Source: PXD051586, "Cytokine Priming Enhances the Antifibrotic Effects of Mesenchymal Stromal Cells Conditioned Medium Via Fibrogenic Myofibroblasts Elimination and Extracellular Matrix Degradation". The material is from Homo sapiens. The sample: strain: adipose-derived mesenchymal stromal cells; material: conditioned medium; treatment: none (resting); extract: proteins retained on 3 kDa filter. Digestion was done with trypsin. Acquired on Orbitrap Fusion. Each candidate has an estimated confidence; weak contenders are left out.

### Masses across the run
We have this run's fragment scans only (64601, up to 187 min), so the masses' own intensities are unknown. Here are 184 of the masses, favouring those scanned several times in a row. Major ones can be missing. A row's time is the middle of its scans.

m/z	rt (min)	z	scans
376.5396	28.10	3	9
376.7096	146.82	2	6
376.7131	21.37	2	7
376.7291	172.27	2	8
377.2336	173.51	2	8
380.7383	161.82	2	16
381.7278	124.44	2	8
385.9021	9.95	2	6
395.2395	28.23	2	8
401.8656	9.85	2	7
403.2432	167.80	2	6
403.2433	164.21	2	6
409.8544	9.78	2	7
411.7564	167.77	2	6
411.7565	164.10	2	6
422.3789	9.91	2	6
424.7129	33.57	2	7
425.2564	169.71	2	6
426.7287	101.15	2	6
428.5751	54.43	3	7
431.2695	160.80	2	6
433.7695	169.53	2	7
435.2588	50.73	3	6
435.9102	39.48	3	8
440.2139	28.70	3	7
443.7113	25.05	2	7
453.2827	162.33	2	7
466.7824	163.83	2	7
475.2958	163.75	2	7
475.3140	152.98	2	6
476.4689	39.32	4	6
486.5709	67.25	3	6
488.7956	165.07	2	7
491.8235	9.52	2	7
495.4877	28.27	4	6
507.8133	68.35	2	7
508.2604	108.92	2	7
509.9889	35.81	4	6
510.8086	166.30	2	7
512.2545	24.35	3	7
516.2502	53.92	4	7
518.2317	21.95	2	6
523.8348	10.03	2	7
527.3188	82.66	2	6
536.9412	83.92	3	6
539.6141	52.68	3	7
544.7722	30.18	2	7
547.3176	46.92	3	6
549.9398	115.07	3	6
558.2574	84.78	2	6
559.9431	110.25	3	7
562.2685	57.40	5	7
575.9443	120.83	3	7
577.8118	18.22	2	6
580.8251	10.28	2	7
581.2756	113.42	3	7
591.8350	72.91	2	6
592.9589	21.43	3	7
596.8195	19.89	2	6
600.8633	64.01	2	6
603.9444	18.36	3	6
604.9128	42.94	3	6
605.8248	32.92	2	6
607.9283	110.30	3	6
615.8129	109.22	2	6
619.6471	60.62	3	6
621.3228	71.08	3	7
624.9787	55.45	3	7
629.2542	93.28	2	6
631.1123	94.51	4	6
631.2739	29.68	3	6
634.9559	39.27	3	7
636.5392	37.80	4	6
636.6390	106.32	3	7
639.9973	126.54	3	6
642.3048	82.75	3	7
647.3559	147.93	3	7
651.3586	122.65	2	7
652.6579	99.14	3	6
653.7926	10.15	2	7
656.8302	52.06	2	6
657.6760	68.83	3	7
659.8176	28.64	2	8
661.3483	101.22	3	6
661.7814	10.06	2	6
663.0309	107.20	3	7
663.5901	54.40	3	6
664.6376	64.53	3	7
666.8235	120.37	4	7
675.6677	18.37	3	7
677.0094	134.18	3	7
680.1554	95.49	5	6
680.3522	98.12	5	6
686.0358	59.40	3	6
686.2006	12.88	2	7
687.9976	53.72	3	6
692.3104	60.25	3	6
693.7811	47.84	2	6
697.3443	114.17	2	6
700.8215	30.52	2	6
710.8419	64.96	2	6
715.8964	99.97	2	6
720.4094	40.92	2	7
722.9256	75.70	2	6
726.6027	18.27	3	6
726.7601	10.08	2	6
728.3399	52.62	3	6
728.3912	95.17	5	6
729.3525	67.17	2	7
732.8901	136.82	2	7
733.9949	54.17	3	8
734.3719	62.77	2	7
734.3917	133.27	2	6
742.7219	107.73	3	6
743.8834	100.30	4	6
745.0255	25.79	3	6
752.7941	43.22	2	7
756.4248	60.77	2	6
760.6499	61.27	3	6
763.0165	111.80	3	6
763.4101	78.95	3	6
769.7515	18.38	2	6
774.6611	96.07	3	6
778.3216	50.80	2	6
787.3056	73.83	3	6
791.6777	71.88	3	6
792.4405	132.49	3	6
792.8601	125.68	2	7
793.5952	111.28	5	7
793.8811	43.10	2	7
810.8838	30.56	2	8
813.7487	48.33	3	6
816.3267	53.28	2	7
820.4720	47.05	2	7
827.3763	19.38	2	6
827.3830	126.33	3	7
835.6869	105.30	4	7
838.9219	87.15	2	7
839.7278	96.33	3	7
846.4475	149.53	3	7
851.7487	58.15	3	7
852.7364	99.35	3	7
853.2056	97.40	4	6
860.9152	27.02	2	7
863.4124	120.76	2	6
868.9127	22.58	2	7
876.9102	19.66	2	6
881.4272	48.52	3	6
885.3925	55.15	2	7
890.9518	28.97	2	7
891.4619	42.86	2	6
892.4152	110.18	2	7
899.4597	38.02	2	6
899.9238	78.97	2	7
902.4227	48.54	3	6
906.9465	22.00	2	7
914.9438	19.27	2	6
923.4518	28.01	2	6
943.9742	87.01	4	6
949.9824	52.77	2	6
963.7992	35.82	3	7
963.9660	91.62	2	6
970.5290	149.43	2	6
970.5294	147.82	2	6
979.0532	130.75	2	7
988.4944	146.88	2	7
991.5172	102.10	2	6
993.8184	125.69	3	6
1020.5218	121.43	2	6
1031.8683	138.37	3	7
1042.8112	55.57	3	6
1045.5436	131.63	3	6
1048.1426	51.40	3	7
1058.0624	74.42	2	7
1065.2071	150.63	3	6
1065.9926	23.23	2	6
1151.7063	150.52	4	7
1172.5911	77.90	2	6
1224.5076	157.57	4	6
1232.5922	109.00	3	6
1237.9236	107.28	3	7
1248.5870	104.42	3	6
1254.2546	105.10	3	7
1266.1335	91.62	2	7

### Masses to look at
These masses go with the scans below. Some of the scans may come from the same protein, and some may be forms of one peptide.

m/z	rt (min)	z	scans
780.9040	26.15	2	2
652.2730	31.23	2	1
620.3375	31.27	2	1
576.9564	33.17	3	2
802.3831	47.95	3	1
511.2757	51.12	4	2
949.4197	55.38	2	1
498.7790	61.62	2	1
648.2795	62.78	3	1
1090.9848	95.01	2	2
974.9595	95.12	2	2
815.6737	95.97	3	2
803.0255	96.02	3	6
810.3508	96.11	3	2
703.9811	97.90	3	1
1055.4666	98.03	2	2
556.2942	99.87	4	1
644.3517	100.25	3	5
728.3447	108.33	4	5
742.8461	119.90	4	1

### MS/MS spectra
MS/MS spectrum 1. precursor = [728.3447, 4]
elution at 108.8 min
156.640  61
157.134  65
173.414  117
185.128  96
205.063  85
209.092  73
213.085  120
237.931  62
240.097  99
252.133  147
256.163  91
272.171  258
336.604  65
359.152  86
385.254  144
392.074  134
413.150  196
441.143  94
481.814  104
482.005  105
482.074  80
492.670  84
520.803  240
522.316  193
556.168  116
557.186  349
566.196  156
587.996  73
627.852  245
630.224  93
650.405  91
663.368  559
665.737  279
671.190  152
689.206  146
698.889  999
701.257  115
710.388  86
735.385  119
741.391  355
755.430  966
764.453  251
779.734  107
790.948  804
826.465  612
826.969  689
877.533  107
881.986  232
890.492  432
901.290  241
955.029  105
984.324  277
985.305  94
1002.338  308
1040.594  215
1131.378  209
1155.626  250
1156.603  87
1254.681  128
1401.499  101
Putative peptide: EPAC[Carboxymethyl]DDPDTEQAALAAVDYINKHLPR (prob. 0.98)
From: Alpha-2-HS-glycoprotein (AHSG, P12763, Bos taurus), a common contaminant
Peak labels: y2 +PR (272.17), y3 +L (385.25), y4 +H (522.32), y5 +K (650.41), y6 +N (764.45), y7 +I (877.53), y8 +Y (1040.59), y8++ (520.80), y9 +D (1155.63), y10 +V (1254.68), y10++ (627.85), y11++ +A (663.37), y12++ +A (698.89), y13++ +L (755.43), y14++ +A (790.95), y15++ +A (826.47), y16++ +Q (890.49), y17++ +E (955.03), y20+++ +PDT (741.39), y21+++ +D (779.73), b6 (689.21), b8 +PD (901.29), b9 +T (1002.34), b10 +E (1131.38), b13 +QAA (1401.50), y16-NH3++ (881.99), b2-H2O (209.09), b4-H2O (441.14), b5-H2O (556.17), b6-H2O (671.19), b9-H2O (984.32), int AL-CO (157.13), int AL (185.13), int DP (213.09), int C[Carboxymethyl]DD (392.07), y15++ isotope (826.97)

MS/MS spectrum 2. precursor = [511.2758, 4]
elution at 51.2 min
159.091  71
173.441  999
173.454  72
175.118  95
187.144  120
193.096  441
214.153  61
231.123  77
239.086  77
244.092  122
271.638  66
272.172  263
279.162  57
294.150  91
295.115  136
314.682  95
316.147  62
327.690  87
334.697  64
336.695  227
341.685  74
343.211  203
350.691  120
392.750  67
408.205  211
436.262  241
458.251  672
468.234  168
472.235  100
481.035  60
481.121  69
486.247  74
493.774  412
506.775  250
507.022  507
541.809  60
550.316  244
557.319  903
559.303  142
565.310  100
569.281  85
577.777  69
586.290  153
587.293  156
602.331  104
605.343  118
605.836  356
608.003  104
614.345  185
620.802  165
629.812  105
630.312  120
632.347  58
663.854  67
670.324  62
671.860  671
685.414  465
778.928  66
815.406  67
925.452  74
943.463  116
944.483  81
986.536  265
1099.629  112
Putative peptide: GYKHTLN[Deamidated]QIDSVKVWPR (prob. 0.99)
From: Alpha-2-HS-glycoprotein (AHSG, P12763, Bos taurus), a common contaminant
Peak labels: y1 +R (175.12), y2 +P (272.17), y3 +W (458.25), y4 +V (557.32), y4++ (279.16), y5 +K (685.41), y5++ (343.21), y7++ +SV (436.26), y8 +D (986.54), y8++ (493.77), y9 +I (1099.63), y9++ (550.32), y10++ +Q (614.35), y11++ +N[Deamidated] (671.86), y13++ +TL (778.93), y14+++ +H (565.31), y15+++ +K (608.00), b4 (486.25), b5 +T (587.29), b5++ (294.15), b6++ +L (350.69), b7 +N[Deamidated] (815.41), b7++ (408.21), b8 +Q (943.46), b8++ (472.24), b10++ +ID (586.29), b11++ +S (629.81), y5-NH3++ (334.70), y10-H2O++ (605.34), y10-NH3++ (605.84), b4-H2O (468.23), b5-H2O (569.28), b6-H2O++ (341.69), b8-H2O (925.45), b10-NH3++ (577.78), b11-H2O++ (620.80), a2 (193.10), a5 (559.30), prec-H2O++++ (506.78), prec-NH3++++ (507.02), int N[Deamidated]Q (244.09), int IDS (316.15), immonium W (159.09), b11++ isotope (630.31)

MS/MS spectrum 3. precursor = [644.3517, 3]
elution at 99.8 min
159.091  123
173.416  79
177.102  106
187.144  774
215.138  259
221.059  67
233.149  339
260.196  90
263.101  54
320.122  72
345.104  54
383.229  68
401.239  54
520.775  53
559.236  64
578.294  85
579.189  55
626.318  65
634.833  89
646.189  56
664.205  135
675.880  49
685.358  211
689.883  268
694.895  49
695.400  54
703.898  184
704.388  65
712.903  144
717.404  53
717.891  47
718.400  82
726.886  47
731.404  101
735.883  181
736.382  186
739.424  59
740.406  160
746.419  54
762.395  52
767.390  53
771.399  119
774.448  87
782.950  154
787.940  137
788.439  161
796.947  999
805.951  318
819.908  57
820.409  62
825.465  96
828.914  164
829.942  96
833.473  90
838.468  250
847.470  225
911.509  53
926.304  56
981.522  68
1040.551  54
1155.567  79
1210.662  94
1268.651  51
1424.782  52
Putative peptide: unidentified

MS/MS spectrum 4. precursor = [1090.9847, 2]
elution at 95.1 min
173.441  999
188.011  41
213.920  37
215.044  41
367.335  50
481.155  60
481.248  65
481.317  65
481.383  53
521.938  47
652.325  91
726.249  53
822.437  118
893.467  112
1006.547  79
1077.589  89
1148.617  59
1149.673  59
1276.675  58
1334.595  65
Putative peptide: AC[Carboxymethyl]DDPDTEQAALAAVDYINK (prob. 0.90)
From: Alpha-2-HS-glycoprotein (AHSG, P12763, Bos taurus), a common contaminant
Peak labels: y5 (652.33), y7 +AV (822.44), y8 +A (893.47), y9 +L (1006.55), y10 +A (1077.59), y11 +A (1148.62), y12 +Q (1276.68), b2-H2O (215.04)

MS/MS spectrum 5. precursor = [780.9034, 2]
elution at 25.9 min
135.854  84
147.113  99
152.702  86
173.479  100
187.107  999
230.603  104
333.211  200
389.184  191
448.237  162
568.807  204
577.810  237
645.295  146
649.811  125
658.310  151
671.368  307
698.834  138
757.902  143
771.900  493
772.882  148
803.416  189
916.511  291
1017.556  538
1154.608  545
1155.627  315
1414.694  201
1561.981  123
Putative peptide: GYK[Carboxymethyl]HTLNQIDSVK (prob. 0.70) / other (prob. 0.30)
From: Alpha-2-HS-glycoprotein (AHSG, P12763, Bos taurus), a common contaminant, if the peptide is right
Peak labels: y1 +K (147.11), y3 +SV (333.21), y4 +D (448.24), y7 +NQI (803.42), y8 +L (916.51), y9 +T (1017.56), y10 +H (1154.61), y10++ (577.81), b5 (645.30), b11++ (658.31), b12 +V (1414.69), y6-H2O (671.37), y10-H2O++ (568.81), b3-H2O (389.18), b11-NH3++ (649.81), b12-H2O++ (698.83), prec-H2O++ (771.90), int SV (187.11)

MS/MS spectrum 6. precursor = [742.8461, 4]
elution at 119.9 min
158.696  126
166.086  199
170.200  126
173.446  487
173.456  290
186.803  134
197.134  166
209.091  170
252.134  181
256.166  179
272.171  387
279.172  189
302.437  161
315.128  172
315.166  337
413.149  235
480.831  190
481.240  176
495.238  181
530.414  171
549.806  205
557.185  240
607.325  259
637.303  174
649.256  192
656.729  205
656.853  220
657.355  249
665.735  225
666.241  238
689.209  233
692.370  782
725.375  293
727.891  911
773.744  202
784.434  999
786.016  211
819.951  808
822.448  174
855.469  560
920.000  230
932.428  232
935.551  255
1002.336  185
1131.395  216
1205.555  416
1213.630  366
Compared with scan 1, the neutral mass is about 58.01 Da heavier. The peaks in common include scan 1's b6, b9 and y2. Moved by the same mass, divided by the ion's charge: that scan's y8++ to 549.81, y9 to 1213.63, y10++ to 656.85, y11++ to 692.37, y12++ to 727.89.
Putative peptide: EPAC[Carboxymethyl]DDPDTEQAALAAVDYINK[Carboxymethyl]HLPR (prob. 0.70) / other (prob. 0.30)
From: Alpha-2-HS-glycoprotein (AHSG, P12763, Bos taurus), a common contaminant, if the peptide is right
Peak labels: y2 +PR (272.17), y8++ (549.81), y9 +D (1213.63), y9++ (607.33), y10++ +V (656.85), y11++ +A (692.37), y12++ +A (727.89), y13++ +L (784.43), y14++ +A (819.95), y15++ +A (855.47), b6 (689.21), b9 +PDT (1002.34), b2-H2O (209.09), int AAL (256.17), y10++ isotope (657.36)

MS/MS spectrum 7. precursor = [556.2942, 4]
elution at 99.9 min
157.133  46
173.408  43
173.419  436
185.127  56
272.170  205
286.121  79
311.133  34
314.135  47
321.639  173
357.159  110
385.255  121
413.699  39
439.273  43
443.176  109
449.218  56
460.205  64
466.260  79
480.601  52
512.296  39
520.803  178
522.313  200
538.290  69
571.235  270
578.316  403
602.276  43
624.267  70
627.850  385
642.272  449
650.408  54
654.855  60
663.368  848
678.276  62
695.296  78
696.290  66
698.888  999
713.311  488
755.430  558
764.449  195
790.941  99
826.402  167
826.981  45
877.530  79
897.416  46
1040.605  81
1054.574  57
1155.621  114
Against scan 1, the neutral mass is about 688.20 Da lighter. The peaks in common include scan 1's y8, y8++, y9, y10++, y11++, y12++, y13++ and y14++. Moved by the same mass: scan 1's b9 to 314.14 (b3 here), b10 to 443.18 (b4 here), b13 to 713.31 (b7 here).
Putative peptide: PDTEQAALAAVDYINKHLPR (prob. 0.99)
From: Alpha-2-HS-glycoprotein (AHSG, P12763, Bos taurus), a common contaminant
Peak labels: y2 +PR (272.17), y3 +L (385.26), y4 +H (522.31), y5 +K (650.41), y6 +N (764.45), y7 +I (877.53), y7++ (439.27), y8 +Y (1040.61), y8++ (520.80), y9 +D (1155.62), y9++ (578.32), y10++ +V (627.85), y11++ +A (663.37), y12++ +A (698.89), y12+++ (466.26), y13++ +L (755.43), y14++ +A (790.94), b3 +PDT (314.14), b4 +E (443.18), b5 +Q (571.24), b6 +A (642.27), b7 +A (713.31), y11-NH3++ (654.86), b6-H2O (624.27), b7-H2O (695.30), int AL-CO (157.13), int AL (185.13)

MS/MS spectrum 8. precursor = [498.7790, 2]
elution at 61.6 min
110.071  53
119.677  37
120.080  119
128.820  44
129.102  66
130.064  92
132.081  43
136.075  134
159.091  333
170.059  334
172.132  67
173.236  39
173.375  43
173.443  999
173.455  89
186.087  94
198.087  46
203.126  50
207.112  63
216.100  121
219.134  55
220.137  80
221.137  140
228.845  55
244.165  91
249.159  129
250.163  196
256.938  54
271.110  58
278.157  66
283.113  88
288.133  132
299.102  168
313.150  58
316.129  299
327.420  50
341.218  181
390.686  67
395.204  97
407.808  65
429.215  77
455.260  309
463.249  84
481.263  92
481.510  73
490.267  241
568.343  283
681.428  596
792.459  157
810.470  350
Putative peptide: WELIGGPPK (prob. 0.99)
From: Thrombospondin-2 (THBS2, P35442)
Peak labels: y2 +PK (244.17), y3 +P (341.22), y5 +GG (455.26), y6 +I (568.34), y7 +L (681.43), y8 +E (810.47), b2 +WE (316.13), b3 +L (429.22), y1-H2O (129.10), y8-H2O (792.46), a2 (288.13), prec-NH3++ (490.27), immonium W (159.09)

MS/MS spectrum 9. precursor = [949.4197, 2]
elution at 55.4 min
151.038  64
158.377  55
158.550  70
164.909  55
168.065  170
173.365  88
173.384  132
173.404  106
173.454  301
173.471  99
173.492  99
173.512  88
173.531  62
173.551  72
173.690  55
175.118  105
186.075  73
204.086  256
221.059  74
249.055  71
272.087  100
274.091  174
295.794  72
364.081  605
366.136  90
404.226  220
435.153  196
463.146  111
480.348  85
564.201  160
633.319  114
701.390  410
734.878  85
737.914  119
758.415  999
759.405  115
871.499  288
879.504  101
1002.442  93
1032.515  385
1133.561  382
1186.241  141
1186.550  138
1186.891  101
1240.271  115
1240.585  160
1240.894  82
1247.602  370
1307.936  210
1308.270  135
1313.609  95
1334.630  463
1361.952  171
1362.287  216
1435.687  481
Putative peptide: SC[Carboxymethyl]DVTSNTC[Carboxymethyl]LGPSIQTR (prob. 0.99)
From: Thrombospondin-2 (THBS2, P35442)
Peak labels: y1 +R (175.12), y3 +QT (404.23), y6 +PSI (701.39), y7 +G (758.42), y8 +L (871.50), y9 +C[Carboxymethyl] (1032.52), y10 +T (1133.56), y11 +N (1247.60), y12 +S (1334.63), y13 +T (1435.69), b2 +SC[Carboxymethyl] (249.06), b3 +D (364.08), b4 +V (463.15), b5 +T (564.20), a2 (221.06), a4 (435.15)

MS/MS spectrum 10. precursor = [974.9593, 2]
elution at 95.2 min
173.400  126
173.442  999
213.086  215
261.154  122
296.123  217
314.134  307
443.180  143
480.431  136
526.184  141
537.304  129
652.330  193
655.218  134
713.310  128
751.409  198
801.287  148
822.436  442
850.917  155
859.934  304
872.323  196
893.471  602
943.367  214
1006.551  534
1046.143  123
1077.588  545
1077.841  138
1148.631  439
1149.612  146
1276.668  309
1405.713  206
Compared with scan 4, the neutral mass is about 232.05 Da lighter. Shared peaks include that scan's y5, y7, y8, y9, y10, y11 and y12.
Putative peptide: DDPDTEQAALAAVDYINK (prob. 0.99)
From: Alpha-2-HS-glycoprotein (AHSG, P12763, Bos taurus), a common contaminant
Peak labels: y2 +NK (261.15), y4 +YI (537.30), y5 +D (652.33), y6 +V (751.41), y7 +A (822.44), y8 +A (893.47), y9 +L (1006.55), y10 +A (1077.59), y11 +A (1148.63), y12 +Q (1276.67), y13 +E (1405.71), y16++ +PDT (859.93), b7 (801.29), b8 +A (872.32), b9 +A (943.37), y16-H2O++ (850.92), b5-H2O (526.18), b6-H2O (655.22), int DP (213.09), int PDT-H2O (296.12), int PDT (314.13), int PDTE (443.18)

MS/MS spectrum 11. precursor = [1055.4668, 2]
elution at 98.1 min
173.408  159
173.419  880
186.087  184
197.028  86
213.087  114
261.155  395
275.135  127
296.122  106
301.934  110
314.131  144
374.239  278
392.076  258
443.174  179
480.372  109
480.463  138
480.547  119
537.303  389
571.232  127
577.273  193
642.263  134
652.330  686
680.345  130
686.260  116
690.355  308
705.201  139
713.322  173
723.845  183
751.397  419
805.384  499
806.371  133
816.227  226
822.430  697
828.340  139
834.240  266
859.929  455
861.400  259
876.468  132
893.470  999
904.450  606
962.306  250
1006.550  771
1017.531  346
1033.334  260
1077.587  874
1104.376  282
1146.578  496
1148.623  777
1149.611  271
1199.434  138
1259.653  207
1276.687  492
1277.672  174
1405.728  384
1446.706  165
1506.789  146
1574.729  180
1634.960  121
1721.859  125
Compared with scan 4, this peptide measures about 71.04 Da lighter. The peaks in common include that scan's y5, y7, y8, y9, y10, y11 and y12.
Putative peptide: C[Carboxymethyl]DDPDTEQAALAAVDYINK (prob. 0.99)
From: Alpha-2-HS-glycoprotein (AHSG, P12763, Bos taurus), a common contaminant
Peak labels: y2 +NK (261.16), y3 +I (374.24), y4 +Y (537.30), y5 +D (652.33), y6 +V (751.40), y7 +A (822.43), y8 +A (893.47), y9 +L (1006.55), y10 +A (1077.59), y11 +A (1148.62), y12 +Q (1276.69), y13 +E (1405.73), y14 +T (1506.79), y16++ +PD (859.93), b3 +C[Carboxymethyl]DD (392.08), b6 +PDT (705.20), b7 +E (834.24), b8 +Q (962.31), b9 +A (1033.33), b10 +A (1104.38), y12-NH3 (1259.65), b7-H2O (816.23), b11-H2O (1199.43), int DP (213.09), int PDT-H2O (296.12), int PDT (314.13), int PDTE (443.17), int PDTEQ (571.23)

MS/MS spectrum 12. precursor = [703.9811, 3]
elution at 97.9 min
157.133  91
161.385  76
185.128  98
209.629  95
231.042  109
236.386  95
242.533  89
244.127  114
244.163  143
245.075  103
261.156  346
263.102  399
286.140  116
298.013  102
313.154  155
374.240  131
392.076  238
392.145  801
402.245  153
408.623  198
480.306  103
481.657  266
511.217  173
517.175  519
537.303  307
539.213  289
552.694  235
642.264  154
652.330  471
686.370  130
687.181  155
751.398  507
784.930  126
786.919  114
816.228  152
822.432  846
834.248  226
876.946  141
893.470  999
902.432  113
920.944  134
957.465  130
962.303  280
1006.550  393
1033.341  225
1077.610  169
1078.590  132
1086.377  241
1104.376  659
Same neutral mass as scan 11, in a different charge state and at about the same time. Shared peaks include scan 11's y2, y3, y4, y5, y6, y7, y8 and y9.
Putative peptide: C[Carboxymethyl]DDPDTEQAALAAVDYINK (prob. 0.99)
From: Alpha-2-HS-glycoprotein (AHSG, P12763, Bos taurus), a common contaminant
Peak labels: y2 +NK (261.16), y3 +I (374.24), y4 +Y (537.30), y5 +D (652.33), y6 +V (751.40), y7 +A (822.43), y8 +A (893.47), y9 +L (1006.55), b3 +C[Carboxymethyl]DD (392.08), b7 (834.25), b8 +Q (962.30), b9 +A (1033.34), b10 +A (1104.38), y2-NH3 (244.13), b7-H2O (816.23), b10-H2O (1086.38), int AL-CO (157.13), int AL (185.13), int AVD (286.14)

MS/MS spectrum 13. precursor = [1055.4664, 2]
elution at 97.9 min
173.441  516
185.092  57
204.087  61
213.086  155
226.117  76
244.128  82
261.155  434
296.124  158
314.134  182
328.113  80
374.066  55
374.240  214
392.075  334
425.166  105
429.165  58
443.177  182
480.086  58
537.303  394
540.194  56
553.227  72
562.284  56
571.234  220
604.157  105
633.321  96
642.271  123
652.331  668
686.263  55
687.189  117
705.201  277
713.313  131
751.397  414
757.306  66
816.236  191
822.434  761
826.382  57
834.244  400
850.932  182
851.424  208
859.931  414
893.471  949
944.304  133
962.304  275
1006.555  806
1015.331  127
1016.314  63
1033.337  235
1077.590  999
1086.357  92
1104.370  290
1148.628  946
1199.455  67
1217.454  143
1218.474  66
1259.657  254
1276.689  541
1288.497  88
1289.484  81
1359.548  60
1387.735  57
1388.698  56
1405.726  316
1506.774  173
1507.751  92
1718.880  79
Same precursor as scan 11 and at about the same time. Shared peaks include that scan's y8, y9, y10, y11, y12, y13, y14 and y16++.
Putative peptide: C[Carboxymethyl]DDPDTEQAALAAVDYINK (prob. 0.99)
From: Alpha-2-HS-glycoprotein (AHSG, P12763, Bos taurus), a common contaminant
Peak labels: y2 +NK (261.16), y3 +I (374.24), y4 +Y (537.30), y5 +D (652.33), y6 +V (751.40), y7 +A (822.43), y8 +A (893.47), y9 +L (1006.56), y10 +A (1077.59), y11 +A (1148.63), y12 +Q (1276.69), y13 +E (1405.73), y14 +T (1506.77), y16++ +PD (859.93), b3 +C[Carboxymethyl]DD (392.08), b5 +PD (604.16), b6 +T (705.20), b7 +E (834.24), b8 +Q (962.30), b9 +A (1033.34), b10 +A (1104.37), b11 +L (1217.45), b12 +A (1288.50), y2-NH3 (244.13), y12-NH3 (1259.66), y13-NH3 (1388.70), y16-H2O++ (850.93), y16-NH3++ (851.42), b3-H2O (374.07), b6-H2O (687.19), b7-H2O (816.24), b9-H2O (1015.33), b9-NH3 (1016.31), b10-H2O (1086.36), b11-H2O (1199.46), int DP-CO (185.09), int DP (213.09), int PDT-H2O (296.12), int PDT (314.13), int DDP (328.11), int PDTE (443.18), int PDTEQ (571.23), int PDTEQA (642.27)

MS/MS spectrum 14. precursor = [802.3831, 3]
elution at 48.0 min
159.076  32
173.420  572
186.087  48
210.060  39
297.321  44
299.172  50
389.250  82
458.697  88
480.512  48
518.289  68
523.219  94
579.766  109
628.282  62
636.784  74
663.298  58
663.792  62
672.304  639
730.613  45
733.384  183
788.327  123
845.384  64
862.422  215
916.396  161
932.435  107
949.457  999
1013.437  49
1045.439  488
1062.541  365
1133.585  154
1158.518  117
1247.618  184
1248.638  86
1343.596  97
Putative peptide: KGC[Carboxymethyl]QQGQGAEINAISENTETLR (prob. 0.99)
From: Thrombospondin-2 (THBS2, P35442)
Peak labels: y3 +TLR (389.25), y4 +E (518.29), y6 +NT (733.38), y7 +E (862.42), y8 +S (949.46), y9 +I (1062.54), y10 +A (1133.59), y11 +N (1247.62), b7 (788.33), b9 +GA (916.40), b9++ (458.70), b10 +E (1045.44), b10++ (523.22), b11 +I (1158.52), b11++ (579.77), b12++ +N (636.78), b13 +A (1343.60), b13++ (672.30), y7-NH3 (845.38), y8-NH3 (932.44), b12-NH3++ (628.28), b13-H2O++ (663.30), b13-NH3++ (663.79), int QG (186.09), int INA (299.17)

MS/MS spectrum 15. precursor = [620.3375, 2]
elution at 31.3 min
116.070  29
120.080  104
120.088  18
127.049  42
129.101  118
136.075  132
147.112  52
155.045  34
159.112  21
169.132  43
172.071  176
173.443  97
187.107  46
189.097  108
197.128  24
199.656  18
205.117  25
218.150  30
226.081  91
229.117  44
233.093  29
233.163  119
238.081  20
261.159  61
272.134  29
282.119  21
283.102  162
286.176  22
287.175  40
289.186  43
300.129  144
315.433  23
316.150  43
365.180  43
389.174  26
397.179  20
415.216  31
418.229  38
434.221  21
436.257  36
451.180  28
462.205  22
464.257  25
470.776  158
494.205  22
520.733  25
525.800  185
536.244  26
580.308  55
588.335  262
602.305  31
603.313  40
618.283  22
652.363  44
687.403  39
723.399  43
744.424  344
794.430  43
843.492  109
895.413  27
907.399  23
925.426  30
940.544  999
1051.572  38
Putative peptide: GNQPVGVGLEAAK (prob. 0.99)
From: Thrombospondin-2 (THBS2, P35442)
Peak labels: y1 +K (147.11), y2 +A (218.15), y3 +A (289.19), y4 +E (418.23), y6 +GL (588.34), y7 +V (687.40), y8 +G (744.42), y9 +V (843.49), y10 +P (940.54), y10++ (470.78), b2 +GN (172.07), b3 +Q (300.13), b4 +P (397.18), y1-H2O (129.10), y11-NH3 (1051.57), y11-H2O++ (525.80), b2-NH3 (155.05), b3-H2O (282.12), b3-NH3 (283.10), b6-NH3 (536.24), a3 (272.13), int PV-CO (169.13), int PV (197.13)

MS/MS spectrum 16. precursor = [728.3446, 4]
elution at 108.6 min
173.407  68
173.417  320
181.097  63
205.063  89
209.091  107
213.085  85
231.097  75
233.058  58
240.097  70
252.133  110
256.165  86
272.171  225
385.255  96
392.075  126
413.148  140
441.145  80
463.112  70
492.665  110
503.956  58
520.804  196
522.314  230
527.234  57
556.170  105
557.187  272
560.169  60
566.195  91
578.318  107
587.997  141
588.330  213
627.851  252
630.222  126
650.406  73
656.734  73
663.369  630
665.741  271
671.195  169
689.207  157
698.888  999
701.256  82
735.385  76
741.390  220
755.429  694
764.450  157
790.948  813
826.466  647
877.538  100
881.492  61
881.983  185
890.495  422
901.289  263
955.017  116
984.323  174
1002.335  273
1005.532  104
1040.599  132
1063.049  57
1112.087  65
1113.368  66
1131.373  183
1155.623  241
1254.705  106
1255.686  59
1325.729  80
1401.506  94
The same precursor as scan 1 and at about the same time. The peaks in common include that scan's y11++, y12++, y13++, y14++, y15++, y16++, y17++ and y20+++.
Putative peptide: EPAC[Carboxymethyl]DDPDTEQAALAAVDYINKHLPR (prob. 0.95)
From: Alpha-2-HS-glycoprotein (AHSG, P12763, Bos taurus), a common contaminant
Peak labels: y2 +PR (272.17), y3 +L (385.26), y4 +H (522.31), y5 +K (650.41), y6 +N (764.45), y7 +I (877.54), y8 +Y (1040.60), y8++ (520.80), y9 +D (1155.62), y9++ (578.32), y10 +V (1254.71), y10++ (627.85), y11 +A (1325.73), y11++ (663.37), y12++ +A (698.89), y13++ +L (755.43), y13+++ (503.96), y14++ +A (790.95), y15++ +A (826.47), y16++ +Q (890.50), y17++ +E (955.02), y18++ +T (1005.53), y19++ +D (1063.05), y20+++ +P (741.39), b6 (689.21), b8 +PD (901.29), b9 +T (1002.34), b10 +E (1131.37), b13 +QAA (1401.51), y16-H2O++ (881.49), y16-NH3++ (881.98), b2-H2O (209.09), b4-H2O (441.15), b5-H2O (556.17), b6-H2O (671.20), b9-H2O (984.32), b10-H2O (1113.37), int AC[Carboxymethyl]-CO (205.06), int DP (213.09), int TE (231.10), int AC[Carboxymethyl] (233.06), int AAL (256.17), int C[Carboxymethyl]DD (392.08), int AC[Carboxymethyl]DD (463.11), int PAC[Carboxymethyl]DD (560.17)

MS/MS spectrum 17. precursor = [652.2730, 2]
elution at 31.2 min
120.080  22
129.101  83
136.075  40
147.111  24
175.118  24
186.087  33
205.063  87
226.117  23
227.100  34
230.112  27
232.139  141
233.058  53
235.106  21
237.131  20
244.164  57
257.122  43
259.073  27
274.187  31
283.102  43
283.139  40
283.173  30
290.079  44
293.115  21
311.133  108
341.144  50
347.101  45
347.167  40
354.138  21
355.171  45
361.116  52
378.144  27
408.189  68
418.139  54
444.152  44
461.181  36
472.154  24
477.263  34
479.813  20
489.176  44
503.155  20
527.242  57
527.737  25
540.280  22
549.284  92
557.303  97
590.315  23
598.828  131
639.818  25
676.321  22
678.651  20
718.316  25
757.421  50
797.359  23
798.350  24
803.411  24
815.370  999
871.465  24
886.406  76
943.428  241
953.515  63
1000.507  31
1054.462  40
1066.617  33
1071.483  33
Putative peptide: AC[Carboxymethyl]QGAPC[Carboxymethyl]PIDGR (prob. 0.99)
From: Thrombospondin-2 (THBS2, P35442)
Peak labels: y1 +R (175.12), y2 +G (232.14), y3 +D (347.17), y5 +PI (557.30), y6 +C[Carboxymethyl] (718.32), y7 +P (815.37), y7++ (408.19), y8 +A (886.41), y9 +G (943.43), y10 +Q (1071.48), b2 +AC[Carboxymethyl] (233.06), b3 +Q (361.12), b4 +G (418.14), b5 +A (489.18), y5-NH3 (540.28), y7-H2O (797.36), y7-NH3 (798.35), y10-NH3 (1054.46), y10-H2O++ (527.24), y10-NH3++ (527.74), b5-NH3 (472.15), a2 (205.06), a5 (461.18), int QG (186.09), int GAP (226.12), int QGA (257.12), int PC[Carboxymethyl] (259.07), int C[Carboxymethyl]Q (290.08), int C[Carboxymethyl]QG (347.10)

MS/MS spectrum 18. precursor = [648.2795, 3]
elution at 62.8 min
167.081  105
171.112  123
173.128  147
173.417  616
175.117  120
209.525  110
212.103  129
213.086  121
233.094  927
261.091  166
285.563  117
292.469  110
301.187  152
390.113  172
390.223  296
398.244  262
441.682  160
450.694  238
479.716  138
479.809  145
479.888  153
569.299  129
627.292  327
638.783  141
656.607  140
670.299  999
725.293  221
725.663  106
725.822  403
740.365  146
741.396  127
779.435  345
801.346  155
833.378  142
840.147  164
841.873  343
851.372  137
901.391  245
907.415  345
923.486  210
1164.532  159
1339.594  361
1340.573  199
Putative peptide: C[Carboxymethyl]VNTQPGFHC[Carboxymethyl]LPC[Carboxymethyl]PPR (prob. 0.90)
From: Thrombospondin-2 (THBS2, P35442)
Peak labels: y1 +R (175.12), y5 (627.29), y7 +C[Carboxymethyl]L (901.39), y11 (1339.59), y11++ (670.30), y14++ +NTQ (841.87), b2 +C[Carboxymethyl]V (261.09), y12-NH3++ (725.82), a2 (233.09)

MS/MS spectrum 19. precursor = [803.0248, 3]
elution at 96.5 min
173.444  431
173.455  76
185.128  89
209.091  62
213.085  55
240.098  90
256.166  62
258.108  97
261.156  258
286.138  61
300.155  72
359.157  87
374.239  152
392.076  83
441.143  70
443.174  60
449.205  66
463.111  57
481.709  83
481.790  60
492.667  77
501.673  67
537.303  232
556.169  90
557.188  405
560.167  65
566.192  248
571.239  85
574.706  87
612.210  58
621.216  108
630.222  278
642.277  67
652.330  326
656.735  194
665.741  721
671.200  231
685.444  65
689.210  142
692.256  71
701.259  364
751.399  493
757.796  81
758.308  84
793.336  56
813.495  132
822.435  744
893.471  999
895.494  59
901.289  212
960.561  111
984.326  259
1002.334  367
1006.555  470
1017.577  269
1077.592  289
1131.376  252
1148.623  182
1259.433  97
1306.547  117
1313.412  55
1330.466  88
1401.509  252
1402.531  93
Against scan 4, the neutral mass is about 226.10 Da heavier. Recurring here: scan 4's y5, y7, y8, y9, y10 and y11.
Putative peptide: EPAC[Carboxymethyl]DDPDTEQAALAAVDYINK (prob. 0.75) / PEAC[Carboxymethyl]DDPDTEQAALAAVDYINK (prob. 0.20)
From: Alpha-2-HS-glycoprotein (AHSG, P12763, Bos taurus), a common contaminant, if the peptide is right
Peak labels (top candidate): y2 +NK (261.16), y3 +I (374.24), y4 +Y (537.30), y5 +D (652.33), y6 +V (751.40), y7 +A (822.44), y8 +A (893.47), y9 +L (1006.56), y10 +A (1077.59), y11 +A (1148.62), b6 (689.21), b8 +PD (901.29), b9 +T (1002.33), b10 +E (1131.38), b11 +Q (1259.43), b12 +A (1330.47), b13 +A (1401.51), b2-H2O (209.09), b4-H2O (441.14), b5-H2O (556.17), b6-H2O (671.20), b9-H2O (984.33), int AL (185.13), int DP (213.09), int EQ-H2O (240.10), int AAL (256.17), int EQ (258.11), int AVD (286.14), int TEQ (359.16), int C[Carboxymethyl]DD (392.08), int PDTE (443.17), int AVDY (449.21), int AC[Carboxymethyl]DD (463.11), int PAC[Carboxymethyl]DD (560.17), int PDTEQ (571.24), int PDTEQA (642.28)

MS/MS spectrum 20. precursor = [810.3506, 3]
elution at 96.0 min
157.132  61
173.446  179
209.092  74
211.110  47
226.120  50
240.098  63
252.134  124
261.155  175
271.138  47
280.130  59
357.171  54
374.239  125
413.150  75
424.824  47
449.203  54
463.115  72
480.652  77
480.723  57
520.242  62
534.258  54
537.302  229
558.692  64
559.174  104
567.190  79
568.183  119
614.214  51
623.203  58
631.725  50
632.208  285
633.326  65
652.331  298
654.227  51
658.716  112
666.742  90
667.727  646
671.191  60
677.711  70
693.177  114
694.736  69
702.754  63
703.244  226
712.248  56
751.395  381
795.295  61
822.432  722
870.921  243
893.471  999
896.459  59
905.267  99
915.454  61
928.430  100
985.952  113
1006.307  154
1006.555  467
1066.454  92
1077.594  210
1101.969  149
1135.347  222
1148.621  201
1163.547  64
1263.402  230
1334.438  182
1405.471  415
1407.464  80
Compared with scan 4, the neutral mass is about 248.08 Da heavier. Recurring here: scan 4's y5, y7, y8, y9, y10 and y11.
Putative peptide: EPAC[Carboxymethyl]DDPDTEQAALAAVDYINK and a sodium ion in place of a proton (+21.982 Da), position not fixed by the fragments (prob. 0.90)
From: Alpha-2-HS-glycoprotein (AHSG, P12763, Bos taurus), a common contaminant
Peak labels: y2 +NK (261.16), y3 +I (374.24), y4 +Y (537.30), y5 +D (652.33), y6 +V (751.40), y7 +A (822.43), y8 +A (893.47), y9 +L (1006.56), y10 +A (1077.59), y11 +A (1148.62), y16++ (870.92), y17++ +D (928.43), y18++ +D (985.95), y19++ +C[Carboxymethyl] (1066.45), y20++ +A (1101.97), b2-H2O (209.09), b3-H2O (280.13), b6-H2O (671.19), b9-H2O (1006.31), b10-H2O (1135.35), b11-H2O (1263.40), b12-H2O (1334.44), b13-H2O (1405.47), int QAA (271.14), int AVDY (449.20), int AC[Carboxymethyl]DD (463.12)

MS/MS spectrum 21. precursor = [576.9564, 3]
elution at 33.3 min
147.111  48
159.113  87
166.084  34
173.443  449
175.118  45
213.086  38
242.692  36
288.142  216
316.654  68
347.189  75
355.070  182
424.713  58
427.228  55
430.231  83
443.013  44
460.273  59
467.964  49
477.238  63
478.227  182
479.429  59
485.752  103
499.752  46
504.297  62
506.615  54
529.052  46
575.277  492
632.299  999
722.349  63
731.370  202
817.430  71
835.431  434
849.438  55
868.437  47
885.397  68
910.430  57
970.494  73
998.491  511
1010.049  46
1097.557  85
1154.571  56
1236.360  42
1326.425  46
Putative peptide: LGPHVTTEYVGPSSER (prob. 0.90)
From: Thrombospondin-2 (THBS2, P35442)
Peak labels: y1 +R (175.12), y4 +SSE (478.23), y5 +P (575.28), y5++ (288.14), y6 +G (632.30), y6++ (316.65), y7 +V (731.37), b5 (504.30), b8 +TTE (835.43), b9 +Y (998.49), b9++ (499.75), b10 +V (1097.56), b11 +G (1154.57), y13-H2O++ (722.35), b8-H2O (817.43), a9 (970.49)

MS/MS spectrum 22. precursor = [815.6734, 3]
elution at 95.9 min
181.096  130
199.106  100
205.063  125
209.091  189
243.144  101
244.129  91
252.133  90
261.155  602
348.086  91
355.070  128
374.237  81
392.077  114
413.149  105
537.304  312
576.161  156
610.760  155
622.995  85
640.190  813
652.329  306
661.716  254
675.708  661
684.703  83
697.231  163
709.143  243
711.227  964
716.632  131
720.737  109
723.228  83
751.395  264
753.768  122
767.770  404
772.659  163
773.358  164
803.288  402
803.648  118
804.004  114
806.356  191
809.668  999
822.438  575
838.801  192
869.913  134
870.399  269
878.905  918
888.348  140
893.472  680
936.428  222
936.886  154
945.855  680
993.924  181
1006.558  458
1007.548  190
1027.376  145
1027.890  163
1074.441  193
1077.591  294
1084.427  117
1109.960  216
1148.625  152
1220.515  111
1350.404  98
Relative to scan 20, the neutral mass is about 15.97 Da heavier. The peaks in common include scan 20's y4, y5, y6, y7, y8, y9, y10 and y11. Moved by the same mass, divided by the ion's charge: scan 20's y16++ to 878.91, y17++ to 936.43, y18++ to 993.92, y19++ to 1074.44, y20++ to 1109.96.
Putative peptide: EPAC[Carboxymethyl]DDPDTEQAALAAVDYINK with a calcium ion in place of two protons (+37.947 Da); the site is not settled (prob. 0.90)
From: Alpha-2-HS-glycoprotein (AHSG, P12763, Bos taurus), a common contaminant
Peak labels: y2 +NK (261.16), y3 +I (374.24), y4 +Y (537.30), y5 +D (652.33), y6 +V (751.40), y7 +A (822.44), y8 +A (893.47), y9 +L (1006.56), y10 +A (1077.59), y11 +A (1148.63), y16++ (878.91), y17++ +D (936.43), y18++ +D (993.92), y19++ +C[Carboxymethyl] (1074.44), y19+++ (716.63), y20++ +A (1109.96), y21+++ +P (772.66), y2-H2O (243.14), y2-NH3 (244.13), y16-H2O++ (869.91), y16-NH3++ (870.40), b2-H2O (209.09), b12-H2O (1350.40), a2 (199.11), prec-H2O+++ (809.67), int AC[Carboxymethyl]D (348.09), int C[Carboxymethyl]DD (392.08)

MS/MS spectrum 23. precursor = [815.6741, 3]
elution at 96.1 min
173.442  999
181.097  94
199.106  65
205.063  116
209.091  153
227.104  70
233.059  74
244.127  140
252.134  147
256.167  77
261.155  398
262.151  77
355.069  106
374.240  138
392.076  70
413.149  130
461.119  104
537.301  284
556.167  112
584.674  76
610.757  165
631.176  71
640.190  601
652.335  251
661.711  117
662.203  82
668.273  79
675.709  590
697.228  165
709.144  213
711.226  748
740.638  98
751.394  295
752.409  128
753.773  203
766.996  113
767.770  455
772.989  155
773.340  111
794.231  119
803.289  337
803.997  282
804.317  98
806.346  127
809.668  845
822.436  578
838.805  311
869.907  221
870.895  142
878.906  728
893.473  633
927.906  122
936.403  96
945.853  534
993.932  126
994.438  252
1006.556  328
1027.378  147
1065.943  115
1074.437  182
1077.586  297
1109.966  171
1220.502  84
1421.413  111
The same precursor as scan 22 and at about the same time. Shared peaks include that scan's y7, y8, y9, y10, y16++, y18++, y19++ and y20++.
Putative peptide: EPAC[Carboxymethyl]DDPDTEQAALAAVDYINK and a calcium ion in place of two protons (+37.947 Da), position not fixed by the fragments (prob. 0.90)
From: Alpha-2-HS-glycoprotein (AHSG, P12763, Bos taurus), a common contaminant
Peak labels: y2 +NK (261.16), y3 +I (374.24), y4 +Y (537.30), y5 +D (652.34), y6 +V (751.39), y7 +A (822.44), y8 +A (893.47), y9 +L (1006.56), y10 +A (1077.59), y16++ (878.91), y18++ +DD (993.93), y19++ +C[Carboxymethyl] (1074.44), y20++ +A (1109.97), b2 +EP (227.10), y2-NH3 (244.13), y16-H2O++ (869.91), y17-NH3++ (927.91), y19-NH3++ (1065.94), b2-H2O (209.09), b5-H2O (556.17), a2 (199.11), prec-H2O+++ (809.67), int AC[Carboxymethyl]-CO (205.06), int AC[Carboxymethyl] (233.06), int AAL (256.17), int C[Carboxymethyl]DD (392.08), y18++ isotope (994.44)

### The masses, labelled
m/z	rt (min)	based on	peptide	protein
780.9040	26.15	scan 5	GYK[Carboxymethyl]HTLNQIDSVK (uncertain)	AHSG of Bos taurus, a contaminant, if the peptide is right
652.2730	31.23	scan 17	AC[Carboxymethyl]QGAPC[Carboxymethyl]PIDGR	THBS2
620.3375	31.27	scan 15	GNQPVGVGLEAAK	THBS2
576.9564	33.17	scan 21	LGPHVTTEYVGPSSER	THBS2
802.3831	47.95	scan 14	KGC[Carboxymethyl]QQGQGAEINAISENTETLR	THBS2
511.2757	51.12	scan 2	GYKHTLN[Deamidated]QIDSVKVWPR	AHSG of Bos taurus, a contaminant
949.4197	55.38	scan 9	SC[Carboxymethyl]DVTSNTC[Carboxymethyl]LGPSIQTR	THBS2
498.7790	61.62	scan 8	WELIGGPPK	THBS2
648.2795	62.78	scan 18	C[Carboxymethyl]VNTQPGFHC[Carboxymethyl]LPC[Carboxymethyl]PPR	THBS2
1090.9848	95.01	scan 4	AC[Carboxymethyl]DDPDTEQAALAAVDYINK	AHSG of Bos taurus, a contaminant
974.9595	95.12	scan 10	DDPDTEQAALAAVDYINK	AHSG of Bos taurus, a contaminant
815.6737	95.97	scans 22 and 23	EPAC[Carboxymethyl]DDPDTEQAALAAVDYINK plus a calcium ion in place of two protons (+37.947 Da), site not determined	AHSG of Bos taurus, a contaminant
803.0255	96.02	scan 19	EPAC[Carboxymethyl]DDPDTEQAALAAVDYINK (uncertain)	AHSG of Bos taurus, a contaminant, if the peptide is right
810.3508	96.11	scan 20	EPAC[Carboxymethyl]DDPDTEQAALAAVDYINK with a sodium ion in place of a proton (+21.982 Da); the site is not settled	AHSG of Bos taurus, a contaminant
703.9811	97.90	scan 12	C[Carboxymethyl]DDPDTEQAALAAVDYINK	AHSG of Bos taurus, a contaminant
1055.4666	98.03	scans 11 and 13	C[Carboxymethyl]DDPDTEQAALAAVDYINK	AHSG of Bos taurus, a contaminant
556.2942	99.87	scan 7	PDTEQAALAAVDYINKHLPR	AHSG of Bos taurus, a contaminant
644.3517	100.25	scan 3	no label	-
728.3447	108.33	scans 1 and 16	EPAC[Carboxymethyl]DDPDTEQAALAAVDYINKHLPR	AHSG of Bos taurus, a contaminant
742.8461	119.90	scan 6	EPAC[Carboxymethyl]DDPDTEQAALAAVDYINK[Carboxymethyl]HLPR (uncertain)	AHSG of Bos taurus, a contaminant, if the peptide is right

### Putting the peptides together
- Scans 1, 2, 4, 7, 10, 11, 12, 13, 16, 20, 22 and 23: 7 peptides of Alpha-2-HS-glycoprotein (AHSG, P12763, Bos taurus), a common contaminant. These scans cover residues 29-71 of its 359 residues. Scans 5, 6 and 19 may belong here too.
- Scans 8, 9, 14, 15, 17, 18 and 21: 7 peptides of Thrombospondin-2 (THBS2, P35442). These scans cover residues 224-261, 305-313, 407-423, 485-496, 610-625 and 628-640 of its 1172 residues.